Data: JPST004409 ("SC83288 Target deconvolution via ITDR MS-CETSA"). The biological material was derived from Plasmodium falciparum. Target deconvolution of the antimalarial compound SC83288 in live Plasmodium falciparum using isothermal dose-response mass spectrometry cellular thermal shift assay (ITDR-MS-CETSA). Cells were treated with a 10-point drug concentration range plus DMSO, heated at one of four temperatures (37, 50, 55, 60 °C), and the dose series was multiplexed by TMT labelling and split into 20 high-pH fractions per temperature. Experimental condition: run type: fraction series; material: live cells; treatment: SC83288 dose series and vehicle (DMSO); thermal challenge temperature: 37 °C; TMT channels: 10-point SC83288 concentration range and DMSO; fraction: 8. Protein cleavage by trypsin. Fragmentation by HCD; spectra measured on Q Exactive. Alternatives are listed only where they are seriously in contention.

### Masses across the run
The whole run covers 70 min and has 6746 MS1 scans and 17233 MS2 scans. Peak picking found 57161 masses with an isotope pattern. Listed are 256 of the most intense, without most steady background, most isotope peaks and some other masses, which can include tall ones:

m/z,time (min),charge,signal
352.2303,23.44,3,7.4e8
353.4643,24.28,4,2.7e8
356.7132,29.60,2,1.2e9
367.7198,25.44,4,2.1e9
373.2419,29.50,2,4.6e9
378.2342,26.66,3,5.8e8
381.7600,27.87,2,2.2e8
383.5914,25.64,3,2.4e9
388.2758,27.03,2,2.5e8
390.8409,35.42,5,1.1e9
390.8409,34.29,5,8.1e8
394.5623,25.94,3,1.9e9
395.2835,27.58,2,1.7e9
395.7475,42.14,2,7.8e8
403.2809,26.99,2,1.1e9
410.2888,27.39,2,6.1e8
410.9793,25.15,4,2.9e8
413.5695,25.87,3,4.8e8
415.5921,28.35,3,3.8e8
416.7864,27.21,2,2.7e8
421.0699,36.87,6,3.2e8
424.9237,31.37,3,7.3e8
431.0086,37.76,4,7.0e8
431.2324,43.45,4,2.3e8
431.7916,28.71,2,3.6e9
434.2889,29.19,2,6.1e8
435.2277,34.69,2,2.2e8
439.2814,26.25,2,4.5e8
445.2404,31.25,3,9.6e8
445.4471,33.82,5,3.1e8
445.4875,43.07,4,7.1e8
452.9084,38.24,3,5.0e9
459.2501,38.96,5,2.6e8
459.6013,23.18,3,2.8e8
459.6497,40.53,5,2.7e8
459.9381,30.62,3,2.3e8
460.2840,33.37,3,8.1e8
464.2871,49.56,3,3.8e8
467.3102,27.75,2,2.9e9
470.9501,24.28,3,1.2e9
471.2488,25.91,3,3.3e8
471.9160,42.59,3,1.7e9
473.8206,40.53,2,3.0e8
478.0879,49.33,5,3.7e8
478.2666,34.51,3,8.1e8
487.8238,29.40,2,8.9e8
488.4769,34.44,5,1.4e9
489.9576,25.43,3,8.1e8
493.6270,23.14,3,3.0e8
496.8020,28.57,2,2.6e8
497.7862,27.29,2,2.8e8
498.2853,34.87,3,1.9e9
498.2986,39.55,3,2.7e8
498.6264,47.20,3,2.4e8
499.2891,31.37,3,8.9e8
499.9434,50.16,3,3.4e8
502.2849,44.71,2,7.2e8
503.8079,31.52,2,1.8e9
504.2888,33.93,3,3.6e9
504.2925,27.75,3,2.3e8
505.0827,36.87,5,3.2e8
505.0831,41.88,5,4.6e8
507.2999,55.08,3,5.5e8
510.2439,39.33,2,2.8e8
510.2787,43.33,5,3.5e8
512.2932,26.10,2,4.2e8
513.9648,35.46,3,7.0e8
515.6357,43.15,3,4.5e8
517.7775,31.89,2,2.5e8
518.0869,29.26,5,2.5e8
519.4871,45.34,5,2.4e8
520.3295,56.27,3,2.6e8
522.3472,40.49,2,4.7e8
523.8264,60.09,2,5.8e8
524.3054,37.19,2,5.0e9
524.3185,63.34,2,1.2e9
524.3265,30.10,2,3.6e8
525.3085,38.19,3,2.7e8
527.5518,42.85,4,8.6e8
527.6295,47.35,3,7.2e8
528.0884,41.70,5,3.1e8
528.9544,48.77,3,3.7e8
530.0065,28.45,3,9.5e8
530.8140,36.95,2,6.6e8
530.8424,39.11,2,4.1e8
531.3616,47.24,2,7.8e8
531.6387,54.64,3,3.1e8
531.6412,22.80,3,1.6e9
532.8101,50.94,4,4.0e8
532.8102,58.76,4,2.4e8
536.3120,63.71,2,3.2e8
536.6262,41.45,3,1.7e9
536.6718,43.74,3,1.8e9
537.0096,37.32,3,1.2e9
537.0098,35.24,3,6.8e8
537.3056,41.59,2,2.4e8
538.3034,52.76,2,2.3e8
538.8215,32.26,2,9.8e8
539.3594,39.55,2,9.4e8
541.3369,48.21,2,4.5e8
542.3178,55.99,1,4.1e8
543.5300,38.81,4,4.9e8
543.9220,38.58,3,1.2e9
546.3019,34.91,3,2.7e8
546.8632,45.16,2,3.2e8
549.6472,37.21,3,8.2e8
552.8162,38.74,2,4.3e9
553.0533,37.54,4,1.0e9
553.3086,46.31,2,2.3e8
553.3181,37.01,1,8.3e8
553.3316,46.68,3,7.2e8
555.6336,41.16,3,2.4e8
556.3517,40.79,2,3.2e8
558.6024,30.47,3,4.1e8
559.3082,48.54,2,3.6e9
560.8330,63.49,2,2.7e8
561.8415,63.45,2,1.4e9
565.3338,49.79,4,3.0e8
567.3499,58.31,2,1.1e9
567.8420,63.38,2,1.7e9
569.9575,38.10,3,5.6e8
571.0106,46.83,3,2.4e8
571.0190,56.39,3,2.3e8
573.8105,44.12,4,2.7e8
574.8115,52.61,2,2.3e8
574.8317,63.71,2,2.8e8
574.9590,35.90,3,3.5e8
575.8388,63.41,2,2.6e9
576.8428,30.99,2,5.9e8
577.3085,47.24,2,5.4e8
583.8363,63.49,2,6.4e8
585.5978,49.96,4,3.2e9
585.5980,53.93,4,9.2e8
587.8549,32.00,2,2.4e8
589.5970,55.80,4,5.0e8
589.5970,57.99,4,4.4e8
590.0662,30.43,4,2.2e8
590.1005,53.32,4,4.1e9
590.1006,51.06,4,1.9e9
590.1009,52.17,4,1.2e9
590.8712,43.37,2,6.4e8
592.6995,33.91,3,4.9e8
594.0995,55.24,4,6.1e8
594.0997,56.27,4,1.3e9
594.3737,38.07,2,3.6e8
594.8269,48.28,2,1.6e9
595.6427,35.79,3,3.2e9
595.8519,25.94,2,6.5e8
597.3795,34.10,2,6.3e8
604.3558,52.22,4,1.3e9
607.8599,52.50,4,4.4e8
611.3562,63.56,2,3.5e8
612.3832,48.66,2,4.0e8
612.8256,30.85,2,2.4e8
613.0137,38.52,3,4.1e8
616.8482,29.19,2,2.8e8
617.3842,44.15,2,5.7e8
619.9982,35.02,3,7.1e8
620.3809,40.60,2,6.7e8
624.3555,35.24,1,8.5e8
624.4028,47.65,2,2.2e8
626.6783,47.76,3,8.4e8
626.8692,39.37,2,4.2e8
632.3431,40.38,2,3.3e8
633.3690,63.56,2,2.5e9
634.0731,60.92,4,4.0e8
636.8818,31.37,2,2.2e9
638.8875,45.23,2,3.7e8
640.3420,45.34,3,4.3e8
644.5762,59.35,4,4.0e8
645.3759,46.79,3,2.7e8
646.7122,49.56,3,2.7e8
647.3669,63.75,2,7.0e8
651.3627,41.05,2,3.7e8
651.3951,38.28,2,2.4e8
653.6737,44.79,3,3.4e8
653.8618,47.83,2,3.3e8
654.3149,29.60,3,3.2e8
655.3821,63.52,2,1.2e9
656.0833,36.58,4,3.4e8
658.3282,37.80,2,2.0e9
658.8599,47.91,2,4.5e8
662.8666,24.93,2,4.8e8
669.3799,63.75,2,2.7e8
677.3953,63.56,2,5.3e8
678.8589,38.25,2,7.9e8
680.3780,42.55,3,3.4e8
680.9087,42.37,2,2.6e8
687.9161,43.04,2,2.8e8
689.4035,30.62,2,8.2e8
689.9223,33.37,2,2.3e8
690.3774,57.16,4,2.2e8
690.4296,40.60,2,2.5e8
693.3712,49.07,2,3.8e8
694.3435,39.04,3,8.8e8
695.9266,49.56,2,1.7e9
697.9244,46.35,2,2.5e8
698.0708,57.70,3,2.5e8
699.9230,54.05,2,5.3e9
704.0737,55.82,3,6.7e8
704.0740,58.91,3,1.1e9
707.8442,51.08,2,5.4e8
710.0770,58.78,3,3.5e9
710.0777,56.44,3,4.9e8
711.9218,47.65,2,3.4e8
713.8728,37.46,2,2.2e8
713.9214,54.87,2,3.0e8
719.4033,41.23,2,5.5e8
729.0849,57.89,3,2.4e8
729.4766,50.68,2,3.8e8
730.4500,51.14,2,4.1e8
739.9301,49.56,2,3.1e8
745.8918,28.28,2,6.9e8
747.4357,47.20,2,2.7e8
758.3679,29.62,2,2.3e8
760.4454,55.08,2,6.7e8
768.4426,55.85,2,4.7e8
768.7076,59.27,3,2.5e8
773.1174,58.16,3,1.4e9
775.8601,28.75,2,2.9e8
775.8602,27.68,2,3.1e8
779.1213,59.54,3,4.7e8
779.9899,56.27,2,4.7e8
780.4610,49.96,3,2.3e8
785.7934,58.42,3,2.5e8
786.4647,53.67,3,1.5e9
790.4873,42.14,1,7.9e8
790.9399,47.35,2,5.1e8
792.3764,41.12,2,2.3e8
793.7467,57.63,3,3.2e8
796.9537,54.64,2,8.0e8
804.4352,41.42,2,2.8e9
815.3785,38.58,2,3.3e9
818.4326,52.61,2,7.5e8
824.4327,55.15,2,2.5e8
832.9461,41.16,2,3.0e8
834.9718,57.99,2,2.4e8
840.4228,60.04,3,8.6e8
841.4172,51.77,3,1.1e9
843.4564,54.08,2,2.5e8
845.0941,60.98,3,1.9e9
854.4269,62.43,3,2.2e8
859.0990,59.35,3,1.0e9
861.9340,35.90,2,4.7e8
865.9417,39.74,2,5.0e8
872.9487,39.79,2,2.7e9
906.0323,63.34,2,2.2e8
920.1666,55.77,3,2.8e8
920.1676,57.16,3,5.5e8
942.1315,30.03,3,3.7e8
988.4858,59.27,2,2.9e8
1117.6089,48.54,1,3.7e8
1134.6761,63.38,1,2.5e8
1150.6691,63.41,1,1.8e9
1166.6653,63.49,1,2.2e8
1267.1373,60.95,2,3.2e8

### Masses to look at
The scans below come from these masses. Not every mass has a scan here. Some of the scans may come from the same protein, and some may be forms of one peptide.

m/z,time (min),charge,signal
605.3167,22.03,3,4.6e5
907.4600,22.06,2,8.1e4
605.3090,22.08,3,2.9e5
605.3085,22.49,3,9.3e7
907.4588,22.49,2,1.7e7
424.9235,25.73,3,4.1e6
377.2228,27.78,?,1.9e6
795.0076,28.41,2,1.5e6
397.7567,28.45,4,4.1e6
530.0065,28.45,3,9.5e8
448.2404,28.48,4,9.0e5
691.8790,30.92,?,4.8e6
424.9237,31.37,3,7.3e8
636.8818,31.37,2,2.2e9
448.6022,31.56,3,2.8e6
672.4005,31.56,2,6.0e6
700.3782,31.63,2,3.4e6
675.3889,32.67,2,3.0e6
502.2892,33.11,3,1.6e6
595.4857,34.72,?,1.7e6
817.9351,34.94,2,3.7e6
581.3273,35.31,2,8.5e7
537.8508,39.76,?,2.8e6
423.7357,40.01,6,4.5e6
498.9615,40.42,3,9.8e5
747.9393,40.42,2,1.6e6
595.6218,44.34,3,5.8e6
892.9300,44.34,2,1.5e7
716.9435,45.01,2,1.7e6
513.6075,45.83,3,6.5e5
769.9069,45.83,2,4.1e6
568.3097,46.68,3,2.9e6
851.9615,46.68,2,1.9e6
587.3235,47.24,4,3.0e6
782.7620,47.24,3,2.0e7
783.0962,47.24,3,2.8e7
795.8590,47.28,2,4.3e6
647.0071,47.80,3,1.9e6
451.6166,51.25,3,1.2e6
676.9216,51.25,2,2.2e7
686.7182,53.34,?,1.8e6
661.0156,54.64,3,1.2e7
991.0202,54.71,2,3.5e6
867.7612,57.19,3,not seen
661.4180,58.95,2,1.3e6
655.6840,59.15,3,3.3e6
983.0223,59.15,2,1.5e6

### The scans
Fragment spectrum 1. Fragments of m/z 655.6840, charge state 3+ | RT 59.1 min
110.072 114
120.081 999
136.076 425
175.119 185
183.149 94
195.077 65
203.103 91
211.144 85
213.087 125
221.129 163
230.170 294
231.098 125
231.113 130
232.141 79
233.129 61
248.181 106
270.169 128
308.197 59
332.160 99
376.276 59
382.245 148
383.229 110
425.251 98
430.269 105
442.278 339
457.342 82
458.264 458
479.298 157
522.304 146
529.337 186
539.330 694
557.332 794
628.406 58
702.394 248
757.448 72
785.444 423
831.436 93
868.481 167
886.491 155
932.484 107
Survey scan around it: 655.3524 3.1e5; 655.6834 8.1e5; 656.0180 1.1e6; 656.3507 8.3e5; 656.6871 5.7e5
Explained peaks: y1 = 175.119, y2 = 232.141, y4 = 442.278, y5 = 539.330, y5^2 = 270.169, y6 = 702.394, y7 = 831.436, y8 = 932.484, b2 = 458.264, b3 = 557.332, b5 = 785.444, b6 = 886.491, y4-NH3 = 425.251, y5-NH3 = 522.304, b6-H2O = 868.481, a2 = 430.269, a3 = 529.337, a5 = 757.448, internal PL-CO = 183.149, internal ET-CO = 203.103, internal PL = 211.144, internal ET-H2O = 213.087, internal ET = 231.098, internal PPL = 308.197, immonium F = 120.081, immonium Y = 136.076, intact tag = 230.170
Call: (+229.16)-PMVVETFTEYPPLGR
Confidence: secure, 99%
From: Elongation factor 1-alpha (A0A2P1JI60)

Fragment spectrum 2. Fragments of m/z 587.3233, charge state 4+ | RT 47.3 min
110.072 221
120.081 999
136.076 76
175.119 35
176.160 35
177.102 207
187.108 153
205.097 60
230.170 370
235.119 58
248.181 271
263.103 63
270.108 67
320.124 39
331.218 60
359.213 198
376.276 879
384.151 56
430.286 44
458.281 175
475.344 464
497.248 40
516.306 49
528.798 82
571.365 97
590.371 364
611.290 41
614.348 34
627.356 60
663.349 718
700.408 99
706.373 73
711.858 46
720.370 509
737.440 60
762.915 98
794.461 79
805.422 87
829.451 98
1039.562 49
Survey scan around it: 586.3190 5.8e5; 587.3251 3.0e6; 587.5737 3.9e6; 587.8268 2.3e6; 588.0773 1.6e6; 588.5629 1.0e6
Explained peaks: y1 = 376.276, y2 = 475.344, y3 = 590.371, y4 = 737.440, y5 = 794.461, b1 = 359.213, b2 = 458.281, b3 = 571.365, b4 = 700.408, b5 = 829.451, b7^2 = 528.798, b10^2 = 663.349, b11^2 = 720.370, b13^2 = 805.422, b7-NH3 = 1039.562, b11-NH3^2 = 711.858, a1 = 331.218, a2 = 430.286, internal GF-CO = 177.102, internal GF = 205.097, internal FN(+0.98) = 263.103, internal PGD = 270.108, internal GFN(+0.98) = 320.124, internal PGDN = 384.151, immonium F = 120.081, intact tag = 230.170
Call: (+229.16)-EVLEEARPGDNIGFN(+0.98)VK(+229.16)
Confidence: secure, 99%
From: Elongation factor 1-alpha (A0A2P1JI60)

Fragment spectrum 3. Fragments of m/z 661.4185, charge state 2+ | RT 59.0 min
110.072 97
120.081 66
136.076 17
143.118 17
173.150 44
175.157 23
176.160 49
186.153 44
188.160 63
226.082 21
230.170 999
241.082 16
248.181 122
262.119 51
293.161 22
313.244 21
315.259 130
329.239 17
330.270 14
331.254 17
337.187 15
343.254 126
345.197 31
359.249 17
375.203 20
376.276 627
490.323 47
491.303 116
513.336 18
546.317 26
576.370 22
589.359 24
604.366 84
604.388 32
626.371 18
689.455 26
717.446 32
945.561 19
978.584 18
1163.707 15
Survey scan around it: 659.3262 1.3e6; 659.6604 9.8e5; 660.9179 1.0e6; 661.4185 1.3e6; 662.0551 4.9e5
Explained peaks: y1 = 376.276, y2 = 491.303, y3 = 604.388, y6 = 978.584, b1 = 343.254, b2 = 490.323, b3 = 604.366, b4 = 717.446, b6 = 945.561, y1-NH3 = 359.249, a1 = 315.259, a3 = 576.370, a4 = 689.455, internal FN = 262.119, internal FNL = 375.203, immonium F = 120.081, intact tag = 230.170
Call: (+229.16)-IFNLLDK(+229.16) selected as M+1
Confidence: secure, 99%
From: Mediator of RNA polymerase II transcription subunit 17, putative (PF3D7_0520200, Q8I3Q8)

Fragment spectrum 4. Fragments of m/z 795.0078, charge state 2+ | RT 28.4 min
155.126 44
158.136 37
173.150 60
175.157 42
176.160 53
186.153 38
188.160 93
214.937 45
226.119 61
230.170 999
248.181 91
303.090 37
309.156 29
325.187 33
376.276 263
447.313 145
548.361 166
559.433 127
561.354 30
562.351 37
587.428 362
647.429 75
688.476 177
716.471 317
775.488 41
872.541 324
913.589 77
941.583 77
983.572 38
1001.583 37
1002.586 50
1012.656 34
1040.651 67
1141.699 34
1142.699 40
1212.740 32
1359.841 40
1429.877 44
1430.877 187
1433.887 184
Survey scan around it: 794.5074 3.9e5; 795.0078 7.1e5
Explained peaks: y1 = 376.276, y2 = 447.313, y3 = 548.361, y4 = 647.429, y6 = 775.488, y7 = 872.541, y8 = 1001.583, b1 = 587.428, b2 = 716.471, b5 = 941.583, b6 = 1040.651, b7 = 1141.699, b8 = 1212.740, y8-H2O = 983.572, b7-H2O^2 = 562.351, a1 = 559.433, a2 = 688.476, a5 = 913.589, a6 = 1012.656, internal PGA = 226.119, internal PGAV = 325.187, intact tag = 230.170, y8 M+1 = 1002.586, b7 M+1 = 1142.699
Call: (+229.16)-K(+229.16)EPGAVTAK(+229.16) selected as M+1
Confidence: secure, 99%
From: Elongation factor 1-alpha (A0A2P1JI60)

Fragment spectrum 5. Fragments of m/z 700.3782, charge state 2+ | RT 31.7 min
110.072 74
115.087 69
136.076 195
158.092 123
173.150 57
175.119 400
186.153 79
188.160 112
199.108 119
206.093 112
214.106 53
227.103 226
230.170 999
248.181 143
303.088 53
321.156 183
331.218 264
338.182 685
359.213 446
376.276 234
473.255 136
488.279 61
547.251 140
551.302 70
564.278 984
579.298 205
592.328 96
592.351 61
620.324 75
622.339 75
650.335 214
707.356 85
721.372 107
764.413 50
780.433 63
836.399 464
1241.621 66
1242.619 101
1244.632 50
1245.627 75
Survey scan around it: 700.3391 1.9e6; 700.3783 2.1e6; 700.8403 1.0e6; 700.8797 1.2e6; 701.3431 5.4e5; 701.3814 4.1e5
Explained peaks: y1 = 376.276, y3 = 592.351, y5 = 780.433, b1 = 359.213, b2 = 473.255, b3 = 620.324, b4 = 707.356, a1 = 331.218, a3 = 592.328, intact tag = 230.170
Call: (+229.16)-ENFSTSEK(+229.16)
Confidence: secure, 99%
From: Rab3 GTPase-activating protein non-catalytic subunit, putative (PF3D7_1016200, Q8IJN4)

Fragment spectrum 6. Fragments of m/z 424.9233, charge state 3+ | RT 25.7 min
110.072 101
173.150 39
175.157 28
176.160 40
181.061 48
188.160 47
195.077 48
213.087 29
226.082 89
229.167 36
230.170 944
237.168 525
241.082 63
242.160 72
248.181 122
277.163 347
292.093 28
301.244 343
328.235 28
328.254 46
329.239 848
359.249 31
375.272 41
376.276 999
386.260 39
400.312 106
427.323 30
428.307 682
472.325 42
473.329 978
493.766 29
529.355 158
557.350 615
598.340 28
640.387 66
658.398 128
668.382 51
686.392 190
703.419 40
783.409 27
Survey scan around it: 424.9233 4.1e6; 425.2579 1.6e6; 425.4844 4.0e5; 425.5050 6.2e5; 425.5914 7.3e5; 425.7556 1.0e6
Explained peaks: y1 = 376.276, y2 = 473.329, y2^2 = 237.168, b1 = 329.239, b2 = 428.307, b3 = 557.350, b4 = 686.392, y1-NH3 = 359.249, b4-H2O = 668.382, b5-NH3 = 783.409, a1 = 301.244, a2 = 400.312, a3 = 529.355, a4 = 658.398, intact tag = 230.170
Call: (+229.16)-VVEENPK(+229.16)
Confidence: secure, 99%
From: Elongation factor 1-alpha (A0A2P1JI60)

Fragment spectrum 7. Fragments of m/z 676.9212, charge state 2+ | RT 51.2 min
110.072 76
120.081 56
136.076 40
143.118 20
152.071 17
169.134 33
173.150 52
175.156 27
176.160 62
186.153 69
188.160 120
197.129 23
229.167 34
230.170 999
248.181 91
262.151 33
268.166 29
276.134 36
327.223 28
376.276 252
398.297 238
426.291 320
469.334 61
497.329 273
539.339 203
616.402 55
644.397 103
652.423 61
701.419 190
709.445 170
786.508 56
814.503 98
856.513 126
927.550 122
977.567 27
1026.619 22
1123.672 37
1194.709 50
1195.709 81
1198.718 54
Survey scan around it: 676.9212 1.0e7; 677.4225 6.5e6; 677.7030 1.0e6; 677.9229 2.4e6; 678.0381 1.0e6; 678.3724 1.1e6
Explained peaks: y1 = 376.276, y2 = 539.339, y3 = 652.423, y4 = 709.445, y5 = 856.513, y6 = 927.550, y7 = 1026.619, b1 = 327.223, b2 = 426.291, b3 = 497.329, b4 = 644.397, b5 = 701.419, b6 = 814.503, b7 = 977.567, a2 = 398.297, a3 = 469.334, a4 = 616.402, a6 = 786.508, internal AFG = 276.134, immonium F = 120.081, immonium Y = 136.076, intact tag = 230.170
Call: (+229.16)-PVAFGLYK(+229.16)
Confidence: secure, 99%
From: Translation elongation factor 1 beta (EF-1b, Q9NI00)

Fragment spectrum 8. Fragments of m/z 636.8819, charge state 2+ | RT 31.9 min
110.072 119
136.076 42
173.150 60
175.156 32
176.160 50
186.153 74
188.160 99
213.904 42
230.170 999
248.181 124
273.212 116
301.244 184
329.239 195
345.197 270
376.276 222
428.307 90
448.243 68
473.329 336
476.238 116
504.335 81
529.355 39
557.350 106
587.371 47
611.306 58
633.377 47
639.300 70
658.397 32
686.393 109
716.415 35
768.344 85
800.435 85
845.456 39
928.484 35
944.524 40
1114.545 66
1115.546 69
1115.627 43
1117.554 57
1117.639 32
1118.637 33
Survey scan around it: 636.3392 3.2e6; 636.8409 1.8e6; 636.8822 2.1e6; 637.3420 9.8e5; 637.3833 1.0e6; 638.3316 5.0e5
Same neutral mass as scan 6, in a different charge state, but 6 min later. The peaks in common include that scan's b1, b2, b3, b4, y1 and y2.
Explained peaks: y1 = 376.276, y2 = 473.329, y3 = 587.371, y4 = 716.415, y5 = 845.456, y6 = 944.524, b1 = 329.239, b2 = 428.307, b3 = 557.350, b4 = 686.393, b5 = 800.435, a1 = 301.244, a3 = 529.355, a4 = 658.397, intact tag = 230.170
Call: (+229.16)-VVEENPK(+229.16)
Confidence: secure, 99%
From: Elongation factor 1-alpha (A0A2P1JI60)

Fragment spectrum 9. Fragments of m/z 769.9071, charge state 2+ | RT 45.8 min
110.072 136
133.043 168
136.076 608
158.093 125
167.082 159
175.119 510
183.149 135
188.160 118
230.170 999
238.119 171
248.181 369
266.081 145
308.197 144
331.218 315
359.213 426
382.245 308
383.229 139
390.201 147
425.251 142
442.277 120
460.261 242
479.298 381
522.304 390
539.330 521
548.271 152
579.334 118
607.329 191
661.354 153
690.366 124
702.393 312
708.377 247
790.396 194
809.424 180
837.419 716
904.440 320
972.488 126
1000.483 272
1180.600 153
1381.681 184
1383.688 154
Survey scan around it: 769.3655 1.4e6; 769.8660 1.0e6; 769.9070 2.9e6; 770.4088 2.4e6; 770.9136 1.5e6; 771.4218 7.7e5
Compared with scan 1, the neutral mass is about 426.23 Da lighter. Recurring here: that scan's y1, y4, y5 and y6. Shifted by that mass: scan 1's b5 to 359.213 (b1 here), b6 to 460.261 (b2 here).
Explained peaks: y1 = 175.119, y4 = 442.277, y5 = 539.330, y6 = 702.393, y10 = 1180.600, b1 = 359.213, b2 = 460.261, b3 = 607.329, b4 = 708.377, b5 = 837.419, b6 = 1000.483, y1-NH3 = 158.093, y4-NH3 = 425.251, y5-NH3 = 522.304, b4-H2O = 690.366, a1 = 331.218, a3 = 579.334, a5 = 809.424, a6 = 972.488, internal PPL = 308.197, immonium Y = 136.076, intact tag = 230.170
Call: (+229.16)-ETFTEYPPLGR
Confidence: secure, 99%
From: Elongation factor 1-alpha (A0A2P1JI60)

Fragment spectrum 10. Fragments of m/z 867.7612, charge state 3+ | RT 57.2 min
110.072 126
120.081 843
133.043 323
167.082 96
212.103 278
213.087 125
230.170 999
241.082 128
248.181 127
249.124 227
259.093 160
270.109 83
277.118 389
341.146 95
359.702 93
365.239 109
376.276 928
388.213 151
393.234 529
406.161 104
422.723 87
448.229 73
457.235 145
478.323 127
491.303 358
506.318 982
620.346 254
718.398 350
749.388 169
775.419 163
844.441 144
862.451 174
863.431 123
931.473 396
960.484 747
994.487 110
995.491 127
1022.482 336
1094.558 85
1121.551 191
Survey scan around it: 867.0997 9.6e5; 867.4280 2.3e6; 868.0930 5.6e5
Explained peaks: y1 = 376.276, y2 = 491.303, y3 = 620.346, y4 = 749.388, y5 = 863.431, y6 = 960.484, b1 = 393.234, b2 = 506.318, b4 = 718.398, b5 = 775.419, b6 = 862.451, b7 = 1022.482, b8 = 1121.551, b6-H2O = 844.441, a1 = 365.239, a2 = 478.323, a7 = 994.487, internal PN = 212.103, internal PD = 213.087, internal EE-H2O = 241.082, internal FE-CO = 249.124, internal EE = 259.093, internal PDG = 270.109, internal FE = 277.118, internal PNE = 341.146, internal FEE = 406.161, immonium F = 120.081, immonium C(cam) = 133.043, intact tag = 230.170, a7 M+1 = 995.491
Call: (+229.16)-YLPDGSC(+57.02)VFEEIPNEEDK(+229.16) selected as M+2
Confidence: secure, 99%
From: Mediator of RNA polymerase II transcription subunit 17, putative (PF3D7_0520200, Q8I3Q8)

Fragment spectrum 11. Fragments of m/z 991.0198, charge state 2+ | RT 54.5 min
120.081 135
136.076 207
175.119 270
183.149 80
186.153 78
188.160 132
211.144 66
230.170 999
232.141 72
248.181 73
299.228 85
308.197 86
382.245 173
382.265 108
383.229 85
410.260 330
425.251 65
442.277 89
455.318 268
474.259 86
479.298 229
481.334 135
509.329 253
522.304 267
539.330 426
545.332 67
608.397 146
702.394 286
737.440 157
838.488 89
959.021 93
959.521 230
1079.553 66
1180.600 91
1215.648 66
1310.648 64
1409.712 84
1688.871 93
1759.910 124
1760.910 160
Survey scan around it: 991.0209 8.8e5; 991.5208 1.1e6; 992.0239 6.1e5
Against scan 1, this peptide measures about 15.99 Da heavier. Recurring here: scan 1's y1, y2, y4, y5 and y6. Moved by the same mass: scan 1's b2 to 474.259.
Explained peaks: y1 = 175.119, y2 = 232.141, y4 = 442.277, y5 = 539.330, y6 = 702.394, y9 = 1079.553, y10 = 1180.600, b2 = 474.259, y4-NH3 = 425.251, y5-NH3 = 522.304, b2-CH4SO = 410.260, b3-CH4SO = 509.329, b4-CH4SO = 608.397, b5-CH4SO = 737.440, b6-CH4SO = 838.488, b9-CH4SO = 1215.648, a1 = 299.228, a3 = 545.332, parent-CH4SO^2 = 959.021, internal PPL = 308.197, immonium F = 120.081, immonium Y = 136.076, intact tag = 230.170
Call: (+229.16)-PM(+15.99)VVETFTEYPPLGR
Confidence: secure, 99%
From: Elongation factor 1-alpha (A0A2P1JI60)

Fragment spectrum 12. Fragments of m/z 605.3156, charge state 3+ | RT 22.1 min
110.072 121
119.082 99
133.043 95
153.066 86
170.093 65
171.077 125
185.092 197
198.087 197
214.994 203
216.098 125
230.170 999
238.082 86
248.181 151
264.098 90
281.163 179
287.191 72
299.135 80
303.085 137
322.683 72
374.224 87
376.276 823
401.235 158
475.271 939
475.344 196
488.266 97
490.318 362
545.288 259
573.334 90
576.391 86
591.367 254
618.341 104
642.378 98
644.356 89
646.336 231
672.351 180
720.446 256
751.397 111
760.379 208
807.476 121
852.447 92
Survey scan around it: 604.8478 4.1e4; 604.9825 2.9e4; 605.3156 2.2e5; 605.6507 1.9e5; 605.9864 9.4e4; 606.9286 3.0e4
Explained peaks: y1 = 376.276, y2 = 490.318, y3 = 591.367, y4 = 751.397, y5 = 852.447, b1 = 287.191, b2 = 401.235, b3 = 488.266, b4 = 545.288, b5 = 646.336, b6 = 760.379, a5 = 618.341, immonium C(cam) = 133.043, intact tag = 230.170
Call: (+229.16)-GNSGTNTTTC(+57.02)TNK(+229.16)
Confidence: probable, 90%
From: Translation elongation factor 1 beta (EF-1b, Q9NI00)

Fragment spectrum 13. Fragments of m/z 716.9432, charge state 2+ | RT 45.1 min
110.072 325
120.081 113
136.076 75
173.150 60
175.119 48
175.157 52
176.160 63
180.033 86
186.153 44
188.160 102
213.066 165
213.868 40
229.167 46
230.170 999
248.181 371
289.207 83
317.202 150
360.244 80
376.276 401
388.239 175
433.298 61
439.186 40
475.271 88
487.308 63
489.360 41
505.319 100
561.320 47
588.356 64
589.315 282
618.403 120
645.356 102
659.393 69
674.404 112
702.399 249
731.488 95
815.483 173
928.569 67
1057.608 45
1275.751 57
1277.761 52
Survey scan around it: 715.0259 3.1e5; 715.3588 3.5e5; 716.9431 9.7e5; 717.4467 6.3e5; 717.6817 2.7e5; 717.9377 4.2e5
Explained peaks: y1 = 376.276, y2 = 505.319, y3 = 618.403, y4 = 731.488, b1 = 317.202, b2 = 388.239, b3 = 475.271, b4 = 589.315, b5 = 702.399, b6 = 815.483, b7 = 928.569, b8 = 1057.608, y2-H2O = 487.308, a1 = 289.207, a2 = 360.244, a4 = 561.320, a5 = 674.404, intact tag = 230.170
Call: (+229.16)-SASNLLLEK(+229.16)
Confidence: secure, 99%
From: Translation elongation factor 1 beta (EF-1b, Q9NI00)

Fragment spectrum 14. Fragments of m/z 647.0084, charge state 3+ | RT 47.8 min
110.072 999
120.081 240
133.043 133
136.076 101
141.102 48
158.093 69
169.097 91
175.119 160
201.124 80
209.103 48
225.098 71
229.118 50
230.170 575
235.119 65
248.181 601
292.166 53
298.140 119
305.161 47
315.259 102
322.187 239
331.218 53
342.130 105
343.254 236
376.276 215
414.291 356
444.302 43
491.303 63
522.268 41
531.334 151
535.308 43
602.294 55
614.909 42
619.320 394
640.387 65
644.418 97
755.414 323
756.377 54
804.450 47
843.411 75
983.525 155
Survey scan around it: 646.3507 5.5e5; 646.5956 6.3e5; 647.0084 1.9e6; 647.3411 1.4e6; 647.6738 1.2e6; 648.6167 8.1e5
Explained peaks: y1 = 175.119, y2 = 322.187, y4 = 522.268, y5 = 619.320, y6 = 756.377, y7 = 843.411, b1 = 343.254, b2 = 414.291, b4 = 640.387, b5 = 755.414, b7 = 983.525, y1-NH3 = 158.093, y2-NH3 = 305.161, y5-NH3 = 602.294, a1 = 315.259, internal AP-CO = 141.102, internal AP = 169.097, internal LS = 201.124, internal SH = 225.098, internal DI = 229.118, internal HP = 235.119, internal APE = 298.140, internal PED = 342.130, immonium H = 110.072, immonium F = 120.081, intact tag = 230.170
Call: (+229.16)-IAPEDIDLSHPAEFR
Confidence: secure, 99%
From: DNA-(apurinic or apyrimidinic site) endonuclease (APE1, O97240)

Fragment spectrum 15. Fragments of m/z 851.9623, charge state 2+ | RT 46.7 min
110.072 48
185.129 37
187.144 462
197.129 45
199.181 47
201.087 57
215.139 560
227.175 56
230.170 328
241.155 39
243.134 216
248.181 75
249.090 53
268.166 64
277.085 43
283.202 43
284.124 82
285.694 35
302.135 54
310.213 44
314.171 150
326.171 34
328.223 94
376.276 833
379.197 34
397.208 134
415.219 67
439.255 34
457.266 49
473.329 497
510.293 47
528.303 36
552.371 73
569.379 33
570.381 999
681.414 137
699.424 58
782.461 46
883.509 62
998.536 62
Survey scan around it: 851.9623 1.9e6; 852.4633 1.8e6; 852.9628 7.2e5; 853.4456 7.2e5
Explained peaks: y1 = 376.276, y2 = 473.329, y3 = 570.381, y4 = 699.424, b2 = 215.139, b3 = 328.223, b4 = 457.266, b5 = 528.303, y3-H2O = 552.371, y4-H2O = 681.414, y5-CH4SO = 782.461, y6-CH4SO = 883.509, y7-CH4SO = 998.536, b2-H2O = 197.129, b3-H2O = 310.213, b4-H2O = 439.255, b5-H2O = 510.293, a2 = 187.144, internal AL = 185.129, internal LI-CO = 199.181, internal EA = 201.087, internal LI = 227.175, internal IE = 243.134, internal TM(+15.99) = 249.090, internal M(+15.99)E = 277.085, internal IEA = 314.171, intact tag = 230.170
Call: TLIEALDTM(+15.99)EPPK(+229.16)
Confidence: secure, 99%
From: Elongation factor 1-alpha (A0A2P1JI60)

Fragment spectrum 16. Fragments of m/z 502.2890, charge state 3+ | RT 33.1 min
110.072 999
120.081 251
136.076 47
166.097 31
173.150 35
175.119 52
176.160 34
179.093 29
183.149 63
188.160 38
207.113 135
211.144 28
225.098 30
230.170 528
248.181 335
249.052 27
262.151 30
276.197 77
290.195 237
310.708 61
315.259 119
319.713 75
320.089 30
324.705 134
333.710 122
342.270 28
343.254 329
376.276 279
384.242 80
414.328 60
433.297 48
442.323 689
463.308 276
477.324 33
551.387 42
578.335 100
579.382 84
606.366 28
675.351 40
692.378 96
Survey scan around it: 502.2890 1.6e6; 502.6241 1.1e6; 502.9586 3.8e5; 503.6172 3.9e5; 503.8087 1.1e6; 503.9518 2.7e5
Explained peaks: y1 = 376.276, y2 = 463.308, y3 = 578.335, y4 = 692.378, b1 = 343.254, b2 = 442.323, b3 = 579.382, b3^2 = 290.195, b4^2 = 333.710, y4-NH3 = 675.351, b4-H2O^2 = 324.705, a1 = 315.259, a2 = 414.328, a3 = 551.387, internal HS = 225.098, immonium H = 110.072, immonium F = 120.081, intact tag = 230.170
Call: (+229.16)-IVHSFNDSK(+229.16)
Confidence: secure, 98%
From: Rab3 GTPase-activating protein non-catalytic subunit, putative (PF3D7_1016200, Q8IJN4)

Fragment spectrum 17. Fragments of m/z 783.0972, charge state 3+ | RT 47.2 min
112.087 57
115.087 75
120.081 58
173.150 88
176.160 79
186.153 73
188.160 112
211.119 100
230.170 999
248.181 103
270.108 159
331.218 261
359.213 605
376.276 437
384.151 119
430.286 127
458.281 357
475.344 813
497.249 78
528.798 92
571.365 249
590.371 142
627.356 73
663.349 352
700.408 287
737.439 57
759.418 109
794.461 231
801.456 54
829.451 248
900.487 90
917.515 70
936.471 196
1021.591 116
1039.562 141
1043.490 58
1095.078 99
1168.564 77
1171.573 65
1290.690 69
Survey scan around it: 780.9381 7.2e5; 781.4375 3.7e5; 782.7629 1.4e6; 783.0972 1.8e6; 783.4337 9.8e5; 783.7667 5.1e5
Explained peaks: y1 = 376.276, y2 = 475.344, y3 = 590.371, y4 = 737.439, y5 = 794.461, y7 = 1021.591, y10 = 1290.690, y12^2 = 759.418, b1 = 359.213, b2 = 458.281, b3 = 571.365, b4 = 700.408, b5 = 829.451, b6 = 900.487, b7^2 = 528.798, b10^2 = 663.349, b15^2 = 936.471, b7-NH3 = 1039.562, a1 = 331.218, a2 = 430.286, a5 = 801.456, internal PGD = 270.108, internal PGDN = 384.151, immonium R-NH3 = 112.087, immonium F = 120.081, intact tag = 230.170
Call: (+229.16)-EVLEEARPGDNIGFN(+0.98)VK(+229.16) selected as M+1
Confidence: probable, 90%
From: Elongation factor 1-alpha (A0A2P1JI60)

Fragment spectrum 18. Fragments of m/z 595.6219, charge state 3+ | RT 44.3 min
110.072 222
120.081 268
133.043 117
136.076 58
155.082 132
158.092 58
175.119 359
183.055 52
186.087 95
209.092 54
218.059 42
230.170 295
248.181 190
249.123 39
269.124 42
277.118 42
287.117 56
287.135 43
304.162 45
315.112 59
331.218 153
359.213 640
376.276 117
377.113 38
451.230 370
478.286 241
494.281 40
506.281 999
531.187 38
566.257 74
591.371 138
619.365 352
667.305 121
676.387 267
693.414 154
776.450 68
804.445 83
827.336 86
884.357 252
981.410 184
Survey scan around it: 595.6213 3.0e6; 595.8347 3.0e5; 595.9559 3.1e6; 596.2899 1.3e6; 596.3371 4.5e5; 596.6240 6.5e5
Explained peaks: y1 = 175.119, y2 = 304.162, y3 = 451.230, y4 = 566.257, y5 = 667.305, y6 = 827.336, y7 = 884.357, y8 = 981.410, b1 = 359.213, b2 = 506.281, b3 = 619.365, b4 = 676.387, b5 = 804.445, y1-NH3 = 158.092, y2-NH3 = 287.135, a1 = 331.218, a2 = 478.286, a3 = 591.371, a5 = 776.450, internal PG = 155.082, internal GQ = 186.087, internal GC(+57.02) = 218.059, internal FE-CO = 249.123, internal FE = 277.118, internal PGC(+57.02) = 315.112, internal C(+57.02)TD = 377.113, internal PGC(+57.02)TD = 531.187, immonium F = 120.081, immonium C(cam) = 133.043, intact tag = 230.170
Call: (+229.16)-EFIGQPGC(+57.02)TDFER
Confidence: secure, 99%
From: DNA-(apurinic or apyrimidinic site) endonuclease (APE1, O97240)

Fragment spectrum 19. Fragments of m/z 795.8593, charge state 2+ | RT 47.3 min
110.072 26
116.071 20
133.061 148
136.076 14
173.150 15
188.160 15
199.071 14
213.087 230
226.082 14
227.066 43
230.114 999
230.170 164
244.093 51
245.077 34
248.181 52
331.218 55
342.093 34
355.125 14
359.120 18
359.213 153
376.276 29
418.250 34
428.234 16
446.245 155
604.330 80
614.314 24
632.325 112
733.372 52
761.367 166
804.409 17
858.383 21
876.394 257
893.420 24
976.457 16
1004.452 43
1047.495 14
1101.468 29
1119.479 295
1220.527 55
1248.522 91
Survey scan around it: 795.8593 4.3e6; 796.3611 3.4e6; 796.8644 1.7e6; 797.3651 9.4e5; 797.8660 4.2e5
Explained peaks: y1 = 133.061, y2 = 230.114, b1 = 359.213, b2 = 446.245, b3 = 632.325, b4 = 761.367, b5 = 876.394, b6 = 1004.452, b7 = 1119.479, b8 = 1248.522, y2-NH3 = 213.087, b2-H2O = 428.234, b3-H2O = 614.314, b5-H2O = 858.383, b7-H2O = 1101.468, a1 = 331.218, a2 = 418.250, a3 = 604.330, a4 = 733.372, a6 = 976.457, a8 = 1220.527, internal ED-H2O = 227.066, internal DQ = 244.093, internal ED = 245.077, internal DQD = 359.120, intact tag = 230.170
Call: (+229.16)-ESWEDQDEIPN
Confidence: secure, 99%
From: Plasmodium RESA N-terminal domain-containing protein (PF3D7_0936200, Q8I2F8)

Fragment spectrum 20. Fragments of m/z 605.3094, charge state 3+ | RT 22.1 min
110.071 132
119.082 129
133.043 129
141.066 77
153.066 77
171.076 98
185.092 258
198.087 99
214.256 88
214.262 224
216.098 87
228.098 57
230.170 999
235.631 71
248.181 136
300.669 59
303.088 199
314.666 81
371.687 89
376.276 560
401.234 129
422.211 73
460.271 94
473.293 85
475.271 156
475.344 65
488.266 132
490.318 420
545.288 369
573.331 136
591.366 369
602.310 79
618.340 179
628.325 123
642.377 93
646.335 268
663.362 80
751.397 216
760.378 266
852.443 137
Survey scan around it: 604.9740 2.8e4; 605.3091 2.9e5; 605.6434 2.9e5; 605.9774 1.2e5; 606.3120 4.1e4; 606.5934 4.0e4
The same precursor as scan 12 and at about the same time. Shared peaks include scan 12's b4, b5, b6, y1, y2, y3, y4 and y5.
Explained peaks: y1 = 376.276, y2 = 490.318, y3 = 591.366, y4 = 751.397, y5 = 852.443, b2 = 401.234, b3 = 488.266, b4 = 545.288, b5 = 646.335, b6 = 760.378, y2-NH3 = 473.293, b5-H2O = 628.325, a3 = 460.271, a5 = 618.340, internal TN-H2O = 198.087, internal TN = 216.098, immonium C(cam) = 133.043, intact tag = 230.170
Call: (+229.16)-GNSGTNTTTC(+57.02)TNK(+229.16)
Confidence: secure, 99%
From: Translation elongation factor 1 beta (EF-1b, Q9NI00)

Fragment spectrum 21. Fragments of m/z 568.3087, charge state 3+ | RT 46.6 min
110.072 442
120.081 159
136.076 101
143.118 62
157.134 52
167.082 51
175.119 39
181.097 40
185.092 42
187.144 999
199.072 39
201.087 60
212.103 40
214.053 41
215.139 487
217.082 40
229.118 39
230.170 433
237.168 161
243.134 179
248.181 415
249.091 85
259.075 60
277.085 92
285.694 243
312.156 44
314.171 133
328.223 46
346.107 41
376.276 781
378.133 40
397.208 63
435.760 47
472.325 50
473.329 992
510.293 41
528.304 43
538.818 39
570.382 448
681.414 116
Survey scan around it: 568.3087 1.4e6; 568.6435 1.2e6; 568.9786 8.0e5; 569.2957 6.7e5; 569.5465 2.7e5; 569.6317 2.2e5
The same neutral mass as scan 15, in a different charge state and at about the same time. Recurring here: scan 15's b2, b3, b5, y1, y2 and y3.
Explained peaks: y1 = 376.276, y2 = 473.329, y2^2 = 237.168, y3 = 570.382, y3^2 = 285.694, b2 = 215.139, b3 = 328.223, b5 = 528.304, y4-H2O = 681.414, b5-H2O = 510.293, a2 = 187.144, internal DT-H2O = 199.072, internal EA = 201.087, internal DT = 217.082, internal LD = 229.118, internal IE = 243.134, internal TM(+15.99) = 249.091, internal M(+15.99)E-H2O = 259.075, internal M(+15.99)E = 277.085, internal IEA = 314.171, internal TM(+15.99)E = 378.133, intact tag = 230.170
Call: TLIEALDTM(+15.99)EPPK(+229.16)
Confidence: secure, 99%
From: Elongation factor 1-alpha (A0A2P1JI60)

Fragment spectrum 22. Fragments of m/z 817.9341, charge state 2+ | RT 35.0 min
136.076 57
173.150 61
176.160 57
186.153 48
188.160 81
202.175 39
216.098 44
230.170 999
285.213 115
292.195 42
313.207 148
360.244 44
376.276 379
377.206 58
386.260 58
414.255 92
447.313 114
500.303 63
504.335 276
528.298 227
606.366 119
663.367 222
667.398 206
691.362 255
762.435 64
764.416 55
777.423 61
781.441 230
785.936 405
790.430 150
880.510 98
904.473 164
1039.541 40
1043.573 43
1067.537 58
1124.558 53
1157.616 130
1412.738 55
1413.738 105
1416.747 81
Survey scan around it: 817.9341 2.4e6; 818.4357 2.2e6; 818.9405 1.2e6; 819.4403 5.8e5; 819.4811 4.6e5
Explained peaks: y1 = 376.276, y2 = 447.313, y3 = 504.335, y4 = 667.398, y5 = 781.441, y6 = 880.510, y7 = 1043.573, y8 = 1157.616, b1 = 377.206, y5-NH3 = 764.416, b2-CH4SO = 414.255, b3-CH4SO = 528.298, b4-CH4SO = 691.362, b5-CH4SO = 790.430, b6-CH4SO = 904.473, b7-CH4SO = 1067.537, b8-CH4SO = 1124.558, parent-CH4SO^2 = 785.936, immonium Y = 136.076, intact tag = 230.170
Call: (+229.16)-M(+15.99)TNYVNYGAK(+229.16)
Confidence: secure, 99%
From: DNA/RNA-binding protein ALBA1 (ALBA1, Q8IAX8)

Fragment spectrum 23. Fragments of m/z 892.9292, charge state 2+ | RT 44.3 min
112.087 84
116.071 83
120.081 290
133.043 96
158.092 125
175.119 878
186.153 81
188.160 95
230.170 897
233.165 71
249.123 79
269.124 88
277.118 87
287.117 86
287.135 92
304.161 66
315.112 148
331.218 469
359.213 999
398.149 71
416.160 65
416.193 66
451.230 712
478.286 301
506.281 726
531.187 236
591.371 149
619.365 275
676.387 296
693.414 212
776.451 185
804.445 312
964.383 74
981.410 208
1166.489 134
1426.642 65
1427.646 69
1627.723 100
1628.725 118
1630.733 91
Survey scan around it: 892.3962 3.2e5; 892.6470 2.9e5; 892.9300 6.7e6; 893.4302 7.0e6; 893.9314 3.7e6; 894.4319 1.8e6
The same neutral mass as scan 18, at another charge and at about the same time. Shared peaks include scan 18's b2, b3, b4, b5, y1, y2, y3 and y8.
Explained peaks: y1 = 175.119, y2 = 304.161, y3 = 451.230, y8 = 981.410, y10 = 1166.489, y12 = 1426.642, b1 = 359.213, b2 = 506.281, b3 = 619.365, b4 = 676.387, b5 = 804.445, y1-NH3 = 158.092, y2-NH3 = 287.135, y8-NH3 = 964.383, a1 = 331.218, a2 = 478.286, a3 = 591.371, a5 = 776.451, internal FE-CO = 249.123, internal FE = 277.118, internal PGC(+57.02) = 315.112, internal PGC(+57.02)T = 416.160, internal PGC(+57.02)TD = 531.187, immonium R-NH3 = 112.087, immonium F = 120.081, immonium C(cam) = 133.043, intact tag = 230.170, y12 M+1 = 1427.646
Call: (+229.16)-EFIGQPGC(+57.02)TDFER
Confidence: secure, 99%
From: DNA-(apurinic or apyrimidinic site) endonuclease (APE1, O97240)

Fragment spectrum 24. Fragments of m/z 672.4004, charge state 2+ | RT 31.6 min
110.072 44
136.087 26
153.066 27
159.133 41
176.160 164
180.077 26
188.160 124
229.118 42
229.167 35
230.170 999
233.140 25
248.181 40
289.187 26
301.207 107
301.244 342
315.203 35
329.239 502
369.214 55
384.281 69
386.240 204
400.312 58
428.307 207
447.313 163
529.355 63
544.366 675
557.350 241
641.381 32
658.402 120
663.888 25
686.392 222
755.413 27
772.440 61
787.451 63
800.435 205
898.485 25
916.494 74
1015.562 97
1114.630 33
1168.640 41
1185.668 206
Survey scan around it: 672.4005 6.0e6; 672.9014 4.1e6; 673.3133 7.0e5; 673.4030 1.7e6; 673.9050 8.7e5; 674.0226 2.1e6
Compared with scan 8, this peptide measures about 71.04 Da heavier. Shared peaks include scan 8's b1, b2, b3, b4 and b5. Moved by the same mass: scan 8's y1 to 447.313 (y2 here), y2 to 544.366 (y3 here), y4 to 787.451 (y5 here), y5 to 916.494 (y6 here), y6 to 1015.562 (y7 here).
Explained peaks: y2 = 447.313, y3 = 544.366, y5 = 787.451, y6 = 916.494, y7 = 1015.562, b1 = 329.239, b2 = 428.307, b3 = 557.350, b4 = 686.392, b5 = 800.435, y4-NH3 = 641.381, y6-H2O = 898.485, a1 = 301.244, a2 = 400.312, a3 = 529.355, a4 = 658.402, a5 = 772.440, parent-NH3^2 = 663.888, internal VE = 229.118, intact tag = 230.170
Call: (+229.16)-VVEENPK(+229.16)A
Confidence: secure, 99%
From: Elongation factor 1-alpha (A0A2P1JI60)

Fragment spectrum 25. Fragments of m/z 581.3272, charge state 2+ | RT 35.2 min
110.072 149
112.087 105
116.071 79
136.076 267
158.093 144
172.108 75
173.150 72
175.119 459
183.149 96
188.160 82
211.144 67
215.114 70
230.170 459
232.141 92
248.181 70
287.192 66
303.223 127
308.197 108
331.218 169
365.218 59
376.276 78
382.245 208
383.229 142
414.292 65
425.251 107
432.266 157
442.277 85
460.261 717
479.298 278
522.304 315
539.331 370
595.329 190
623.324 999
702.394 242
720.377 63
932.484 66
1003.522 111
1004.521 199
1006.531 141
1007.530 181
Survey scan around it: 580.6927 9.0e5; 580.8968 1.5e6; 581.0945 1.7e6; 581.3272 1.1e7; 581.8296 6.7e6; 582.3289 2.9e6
Against scan 9, this peptide measures about 377.16 Da lighter. Recurring here: that scan's y1, y4, y5 and y6. Shifted by that mass: that scan's b4 to 331.218 (b1 here), b5 to 460.261 (b2 here), b6 to 623.324 (b3 here).
Explained peaks: y1 = 175.119, y2 = 232.141, y4 = 442.277, y5 = 539.331, y6 = 702.394, b1 = 331.218, b2 = 460.261, b3 = 623.324, b4 = 720.377, y1-NH3 = 158.093, y2-NH3 = 215.114, y4-NH3 = 425.251, y5-NH3 = 522.304, a1 = 303.223, a2 = 432.266, a3 = 595.329, internal PL-CO = 183.149, internal PL = 211.144, internal PPL = 308.197, internal PPLG = 365.218, immonium R-NH3 = 112.087, immonium Y = 136.076, intact tag = 230.170
Call: (+229.16)-TEYPPLGR
Confidence: secure, 99%
From: Elongation factor 1-alpha (A0A2P1JI60)

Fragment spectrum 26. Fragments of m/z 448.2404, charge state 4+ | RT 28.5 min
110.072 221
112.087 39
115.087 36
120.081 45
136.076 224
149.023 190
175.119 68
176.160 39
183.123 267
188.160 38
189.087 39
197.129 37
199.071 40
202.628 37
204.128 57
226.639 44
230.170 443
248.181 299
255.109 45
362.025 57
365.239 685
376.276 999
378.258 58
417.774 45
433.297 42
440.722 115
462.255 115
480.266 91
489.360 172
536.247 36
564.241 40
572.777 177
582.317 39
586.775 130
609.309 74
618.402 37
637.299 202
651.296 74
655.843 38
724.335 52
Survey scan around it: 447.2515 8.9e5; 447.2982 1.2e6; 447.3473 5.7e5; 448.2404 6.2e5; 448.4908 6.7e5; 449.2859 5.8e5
Explained peaks: y1 = 376.276, y2 = 489.360, y3 = 618.402, y8^2 = 655.843, b2 = 480.266, b3 = 609.309, b4 = 724.335, b5^2 = 440.722, b7^2 = 586.775, b8^2 = 651.296, y7-H2O^2 = 582.317, b2-H2O = 462.255, a1 = 365.239, internal EDRY = 564.241, immonium R-NH3 = 112.087, immonium Y = 136.076, intact tag = 230.170
Call: (+229.16)-YSEDRYEEIK(+229.16)
Confidence: secure, 99%
From: Elongation factor 1-alpha (A0A2P1JI60)

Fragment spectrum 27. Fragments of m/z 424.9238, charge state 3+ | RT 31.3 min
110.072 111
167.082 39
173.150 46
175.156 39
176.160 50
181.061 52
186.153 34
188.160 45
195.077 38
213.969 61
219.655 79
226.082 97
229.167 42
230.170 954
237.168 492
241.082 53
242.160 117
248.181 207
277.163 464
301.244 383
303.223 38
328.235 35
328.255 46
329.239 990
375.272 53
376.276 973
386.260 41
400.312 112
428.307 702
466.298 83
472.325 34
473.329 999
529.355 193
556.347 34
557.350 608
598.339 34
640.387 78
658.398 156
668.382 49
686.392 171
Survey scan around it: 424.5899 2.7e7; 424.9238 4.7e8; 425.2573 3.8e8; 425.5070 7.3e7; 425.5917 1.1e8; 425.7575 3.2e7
Same neutral mass as scan 8, at another charge. The peaks in common include that scan's b1, b2, b3, b4, y1 and y2.
Explained peaks: y1 = 376.276, y2 = 473.329, y2^2 = 237.168, b1 = 329.239, b2 = 428.307, b3 = 557.350, b4 = 686.392, b4-H2O = 668.382, a1 = 301.244, a2 = 400.312, a3 = 529.355, a4 = 658.398, intact tag = 230.170
Call: (+229.16)-VVEENPK(+229.16)
Confidence: secure, 98%
From: Elongation factor 1-alpha (A0A2P1JI60)

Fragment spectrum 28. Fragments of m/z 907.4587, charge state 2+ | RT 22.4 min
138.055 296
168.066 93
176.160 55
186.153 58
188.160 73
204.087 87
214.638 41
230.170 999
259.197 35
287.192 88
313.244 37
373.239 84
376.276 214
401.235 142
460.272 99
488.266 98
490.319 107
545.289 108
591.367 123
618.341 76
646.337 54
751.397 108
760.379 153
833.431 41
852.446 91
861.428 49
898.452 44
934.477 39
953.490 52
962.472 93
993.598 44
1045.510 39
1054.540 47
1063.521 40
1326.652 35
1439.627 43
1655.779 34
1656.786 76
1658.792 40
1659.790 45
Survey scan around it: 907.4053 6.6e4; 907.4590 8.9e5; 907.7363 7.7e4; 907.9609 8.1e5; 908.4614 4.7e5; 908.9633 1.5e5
The same neutral mass as scan 20, at another charge and at about the same time. Shared peaks include scan 20's b4, b5, b6, y1, y2, y3, y4 and y5.
Explained peaks: y1 = 376.276, y2 = 490.319, y3 = 591.367, y4 = 751.397, y5 = 852.446, y6 = 953.490, y7 = 1054.540, y10 = 1326.652, b1 = 287.192, b2 = 401.235, b3 = 488.266, b4 = 545.289, b5 = 646.337, b6 = 760.379, b7 = 861.428, b8 = 962.472, b9 = 1063.521, b9-H2O = 1045.510, a1 = 259.197, a2 = 373.239, a3 = 460.272, a5 = 618.341, a7 = 833.431, a8 = 934.477, parent-H2O^2 = 898.452, intact tag = 230.170
Call: (+229.16)-GNSGTNTTTC(+57.02)TNK(+229.16)
Confidence: secure, 99%
From: Translation elongation factor 1 beta (EF-1b, Q9NI00)

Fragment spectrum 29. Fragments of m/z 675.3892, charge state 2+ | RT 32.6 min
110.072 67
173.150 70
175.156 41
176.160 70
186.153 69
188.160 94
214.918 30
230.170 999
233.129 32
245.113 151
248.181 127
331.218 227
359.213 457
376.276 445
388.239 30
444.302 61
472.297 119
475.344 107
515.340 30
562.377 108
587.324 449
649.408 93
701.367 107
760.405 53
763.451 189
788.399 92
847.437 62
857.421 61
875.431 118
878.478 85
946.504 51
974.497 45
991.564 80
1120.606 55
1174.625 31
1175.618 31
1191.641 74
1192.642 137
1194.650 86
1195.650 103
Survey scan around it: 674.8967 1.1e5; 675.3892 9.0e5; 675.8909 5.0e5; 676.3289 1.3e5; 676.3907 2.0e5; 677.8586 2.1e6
Explained peaks: y1 = 376.276, y2 = 475.344, y3 = 562.377, y4 = 649.408, y5 = 763.451, y6 = 878.478, y7 = 991.564, b1 = 359.213, b2 = 472.297, b3 = 587.324, b4 = 701.367, b5 = 788.399, b6 = 875.431, b7 = 974.497, b6-H2O = 857.421, a1 = 331.218, a2 = 444.302, a5 = 760.405, a6 = 847.437, a7 = 946.504, intact tag = 230.170
Call: (+229.16)-ELDNSSVK(+229.16)
Confidence: secure, 99%
From: Mediator of RNA polymerase II transcription subunit 17, putative (PF3D7_0520200, Q8I3Q8)

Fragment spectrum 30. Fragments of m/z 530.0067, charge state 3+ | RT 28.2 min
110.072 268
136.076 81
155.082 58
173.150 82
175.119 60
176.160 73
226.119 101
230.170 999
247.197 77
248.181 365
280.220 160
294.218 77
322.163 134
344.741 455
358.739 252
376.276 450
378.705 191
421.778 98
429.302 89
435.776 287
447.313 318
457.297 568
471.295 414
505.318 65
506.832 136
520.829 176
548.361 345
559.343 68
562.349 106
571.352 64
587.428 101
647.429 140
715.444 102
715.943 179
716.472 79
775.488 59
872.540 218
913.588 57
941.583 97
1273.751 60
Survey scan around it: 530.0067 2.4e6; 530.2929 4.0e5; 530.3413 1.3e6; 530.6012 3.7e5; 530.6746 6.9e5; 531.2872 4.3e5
Explained peaks: y1 = 376.276, y2 = 447.313, y3 = 548.361, y4 = 647.429, y6 = 775.488, y7 = 872.540, b1 = 587.428, b1^2 = 294.218, b2 = 716.472, b2^2 = 358.739, b4^2 = 435.776, b5 = 941.583, b5^2 = 471.295, b6^2 = 520.829, b7^2 = 571.352, y2-H2O = 429.302, b7-H2O^2 = 562.349, a5 = 913.588, internal PG = 155.082, internal PGA = 226.119, intact tag = 230.170
Call: (+229.16)-K(+229.16)EPGAVTAK(+229.16)
Confidence: secure, 99%
From: Elongation factor 1-alpha (A0A2P1JI60)

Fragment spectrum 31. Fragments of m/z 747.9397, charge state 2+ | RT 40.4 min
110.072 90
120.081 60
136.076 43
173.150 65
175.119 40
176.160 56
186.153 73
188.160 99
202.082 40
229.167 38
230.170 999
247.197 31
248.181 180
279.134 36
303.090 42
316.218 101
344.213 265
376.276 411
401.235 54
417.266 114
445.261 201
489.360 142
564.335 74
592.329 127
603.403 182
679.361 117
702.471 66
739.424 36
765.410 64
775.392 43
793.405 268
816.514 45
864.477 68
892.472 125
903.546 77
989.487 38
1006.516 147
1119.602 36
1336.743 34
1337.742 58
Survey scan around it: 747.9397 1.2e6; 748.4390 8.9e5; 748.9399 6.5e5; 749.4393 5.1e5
Explained peaks: y1 = 376.276, y2 = 489.360, y3 = 603.403, y4 = 702.471, y5 = 816.514, y6 = 903.546, b1 = 344.213, b2 = 445.261, b3 = 592.329, b4 = 679.361, b5 = 793.405, b6 = 892.472, b7 = 1006.516, b8 = 1119.602, b5-H2O = 775.392, b7-NH3 = 989.487, a1 = 316.218, a2 = 417.266, a3 = 564.335, a5 = 765.410, a6 = 864.477, parent-NH3^2 = 739.424, internal SN = 202.082, immonium F = 120.081, intact tag = 230.170
Call: (+229.16)-NTFSNVNIK(+229.16)
Confidence: secure, 99%
From: Mediator of RNA polymerase II transcription subunit 17, putative (PF3D7_0520200, Q8I3Q8)

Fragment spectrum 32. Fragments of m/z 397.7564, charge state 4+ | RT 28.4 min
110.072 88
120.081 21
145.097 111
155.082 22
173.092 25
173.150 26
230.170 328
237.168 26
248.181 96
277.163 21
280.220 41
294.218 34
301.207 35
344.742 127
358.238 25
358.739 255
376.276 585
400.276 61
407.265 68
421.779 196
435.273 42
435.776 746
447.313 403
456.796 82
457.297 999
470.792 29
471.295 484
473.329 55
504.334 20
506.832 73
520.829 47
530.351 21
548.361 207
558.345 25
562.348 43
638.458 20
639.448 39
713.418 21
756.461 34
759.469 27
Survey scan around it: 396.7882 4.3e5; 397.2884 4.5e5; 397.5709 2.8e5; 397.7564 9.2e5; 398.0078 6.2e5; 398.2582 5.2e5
Same neutral mass as scan 30, in a different charge state and at about the same time. The peaks in common include scan 30's b1^2, b2^2, b4^2, b5^2, b6^2, y1, y2 and y3.
Explained peaks: y1 = 376.276, y2 = 447.313, y3 = 548.361, b1^2 = 294.218, b2^2 = 358.739, b3^2 = 407.265, b4^2 = 435.776, b5^2 = 471.295, b6^2 = 520.829, y3-H2O = 530.351, b7-H2O^2 = 562.348, internal TA-CO = 145.097, internal PG = 155.082, internal TA = 173.092, intact tag = 230.170
Call: (+229.16)-K(+229.16)EPGAVTAK(+229.16)
Confidence: secure, 99%
From: Elongation factor 1-alpha (A0A2P1JI60)

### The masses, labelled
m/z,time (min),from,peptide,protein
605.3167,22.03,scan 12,(+229.16)-GNSGTNTTTC(+57.02)TNK(+229.16),EF-1b
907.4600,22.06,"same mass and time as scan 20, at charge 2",(+229.16)-GNSGTNTTTC(+57.02)TNK(+229.16),EF-1b
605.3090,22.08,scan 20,(+229.16)-GNSGTNTTTC(+57.02)TNK(+229.16),EF-1b
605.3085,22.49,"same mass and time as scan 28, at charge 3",(+229.16)-GNSGTNTTTC(+57.02)TNK(+229.16),EF-1b
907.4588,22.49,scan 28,(+229.16)-GNSGTNTTTC(+57.02)TNK(+229.16),EF-1b
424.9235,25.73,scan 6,(+229.16)-VVEENPK(+229.16),Elongation factor 1-alpha (A0A2P1JI60)
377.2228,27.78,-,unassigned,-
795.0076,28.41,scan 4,(+229.16)-K(+229.16)EPGAVTAK(+229.16) selected as M+1,Elongation factor 1-alpha (A0A2P1JI60)
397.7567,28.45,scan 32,(+229.16)-K(+229.16)EPGAVTAK(+229.16),Elongation factor 1-alpha (A0A2P1JI60)
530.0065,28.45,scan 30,(+229.16)-K(+229.16)EPGAVTAK(+229.16),Elongation factor 1-alpha (A0A2P1JI60)
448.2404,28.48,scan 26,(+229.16)-YSEDRYEEIK(+229.16),Elongation factor 1-alpha (A0A2P1JI60)
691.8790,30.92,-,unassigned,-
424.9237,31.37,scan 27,(+229.16)-VVEENPK(+229.16),Elongation factor 1-alpha (A0A2P1JI60)
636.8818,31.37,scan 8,(+229.16)-VVEENPK(+229.16),Elongation factor 1-alpha (A0A2P1JI60)
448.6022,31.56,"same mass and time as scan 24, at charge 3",(+229.16)-VVEENPK(+229.16)A,Elongation factor 1-alpha (A0A2P1JI60)
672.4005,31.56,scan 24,(+229.16)-VVEENPK(+229.16)A,Elongation factor 1-alpha (A0A2P1JI60)
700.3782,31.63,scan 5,(+229.16)-ENFSTSEK(+229.16),"Rab3 GTPase-activating protein non-catalytic subunit, putative (Q8IJN4)"
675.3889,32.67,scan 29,(+229.16)-ELDNSSVK(+229.16),"Mediator of RNA polymerase II transcription subunit 17, putative (Q8I3Q8)"
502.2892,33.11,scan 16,(+229.16)-IVHSFNDSK(+229.16),"Rab3 GTPase-activating protein non-catalytic subunit, putative (Q8IJN4)"
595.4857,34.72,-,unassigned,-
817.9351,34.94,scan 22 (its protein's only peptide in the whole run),(+229.16)-M(+15.99)TNYVNYGAK(+229.16),ALBA1 (rests on one peptide)
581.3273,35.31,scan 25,(+229.16)-TEYPPLGR,Elongation factor 1-alpha (A0A2P1JI60)
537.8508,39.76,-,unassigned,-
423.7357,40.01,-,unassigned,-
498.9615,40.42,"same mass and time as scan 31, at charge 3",(+229.16)-NTFSNVNIK(+229.16),"Mediator of RNA polymerase II transcription subunit 17, putative (Q8I3Q8)"
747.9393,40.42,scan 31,(+229.16)-NTFSNVNIK(+229.16),"Mediator of RNA polymerase II transcription subunit 17, putative (Q8I3Q8)"
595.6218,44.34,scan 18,(+229.16)-EFIGQPGC(+57.02)TDFER,APE1
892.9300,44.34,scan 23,(+229.16)-EFIGQPGC(+57.02)TDFER,APE1
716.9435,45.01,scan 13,(+229.16)-SASNLLLEK(+229.16),EF-1b
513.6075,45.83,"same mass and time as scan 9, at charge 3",(+229.16)-ETFTEYPPLGR,Elongation factor 1-alpha (A0A2P1JI60)
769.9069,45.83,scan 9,(+229.16)-ETFTEYPPLGR,Elongation factor 1-alpha (A0A2P1JI60)
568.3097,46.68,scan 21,TLIEALDTM(+15.99)EPPK(+229.16),Elongation factor 1-alpha (A0A2P1JI60)
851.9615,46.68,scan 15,TLIEALDTM(+15.99)EPPK(+229.16),Elongation factor 1-alpha (A0A2P1JI60)
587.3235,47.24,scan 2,(+229.16)-EVLEEARPGDNIGFN(+0.98)VK(+229.16),Elongation factor 1-alpha (A0A2P1JI60)
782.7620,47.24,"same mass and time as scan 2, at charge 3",(+229.16)-EVLEEARPGDNIGFN(+0.98)VK(+229.16),Elongation factor 1-alpha (A0A2P1JI60)
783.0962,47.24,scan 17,(+229.16)-EVLEEARPGDNIGFN(+0.98)VK(+229.16) selected as M+1,Elongation factor 1-alpha (A0A2P1JI60)
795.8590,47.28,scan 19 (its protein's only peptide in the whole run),(+229.16)-ESWEDQDEIPN,Plasmodium RESA N-terminal domain-containing protein (Q8I2F8) (rests on one peptide)
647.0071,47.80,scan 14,(+229.16)-IAPEDIDLSHPAEFR,APE1
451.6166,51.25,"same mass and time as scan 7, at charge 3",(+229.16)-PVAFGLYK(+229.16),EF-1b
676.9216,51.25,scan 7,(+229.16)-PVAFGLYK(+229.16),EF-1b
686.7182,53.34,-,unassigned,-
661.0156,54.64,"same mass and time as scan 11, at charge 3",(+229.16)-PM(+15.99)VVETFTEYPPLGR,Elongation factor 1-alpha (A0A2P1JI60)
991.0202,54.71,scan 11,(+229.16)-PM(+15.99)VVETFTEYPPLGR,Elongation factor 1-alpha (A0A2P1JI60)
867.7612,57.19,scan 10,(+229.16)-YLPDGSC(+57.02)VFEEIPNEEDK(+229.16) selected as M+2,"Mediator of RNA polymerase II transcription subunit 17, putative (Q8I3Q8)"
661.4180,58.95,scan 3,(+229.16)-IFNLLDK(+229.16) selected as M+1,"Mediator of RNA polymerase II transcription subunit 17, putative (Q8I3Q8)"
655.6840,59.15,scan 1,(+229.16)-PMVVETFTEYPPLGR,Elongation factor 1-alpha (A0A2P1JI60)
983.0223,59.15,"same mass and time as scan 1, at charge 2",(+229.16)-PMVVETFTEYPPLGR,Elongation factor 1-alpha (A0A2P1JI60)

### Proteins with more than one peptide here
- Scans 1, 2, 4, 6, 8, 9, 11, 15, 17, 21, 24, 25, 26, 27, 30 and 32: 9 peptides of Elongation factor 1-alpha (A0A2P1JI60). These scans cover residues 160-169, 213-225, 283-299, 372-379, 395-409 and 430-438 of its 443 residues.
- Scans 3, 10, 29 and 31: 4 peptides of Mediator of RNA polymerase II transcription subunit 17, putative (PF3D7_0520200, Q8I3Q8). These scans cover residues 17-25, 39-56, 294-301 and 367-373 of its 697 residues.
- Scans 5 and 16: 2 peptides of Rab3 GTPase-activating protein non-catalytic subunit, putative (PF3D7_1016200, Q8IJN4). These scans cover residues 340-347 and 404-412 of its 560 residues.
- Scans 7, 12, 13, 20 and 28: 3 peptides of Translation elongation factor 1 beta (EF-1b, Q9NI00). These scans cover residues 84-96, 125-133 and 195-202 of its 276 residues.
- Scans 14, 18 and 23: 2 peptides of DNA-(apurinic or apyrimidinic site) endonuclease (APE1, O97240). These scans cover residues 477-491 and 501-513 of its 617 residues.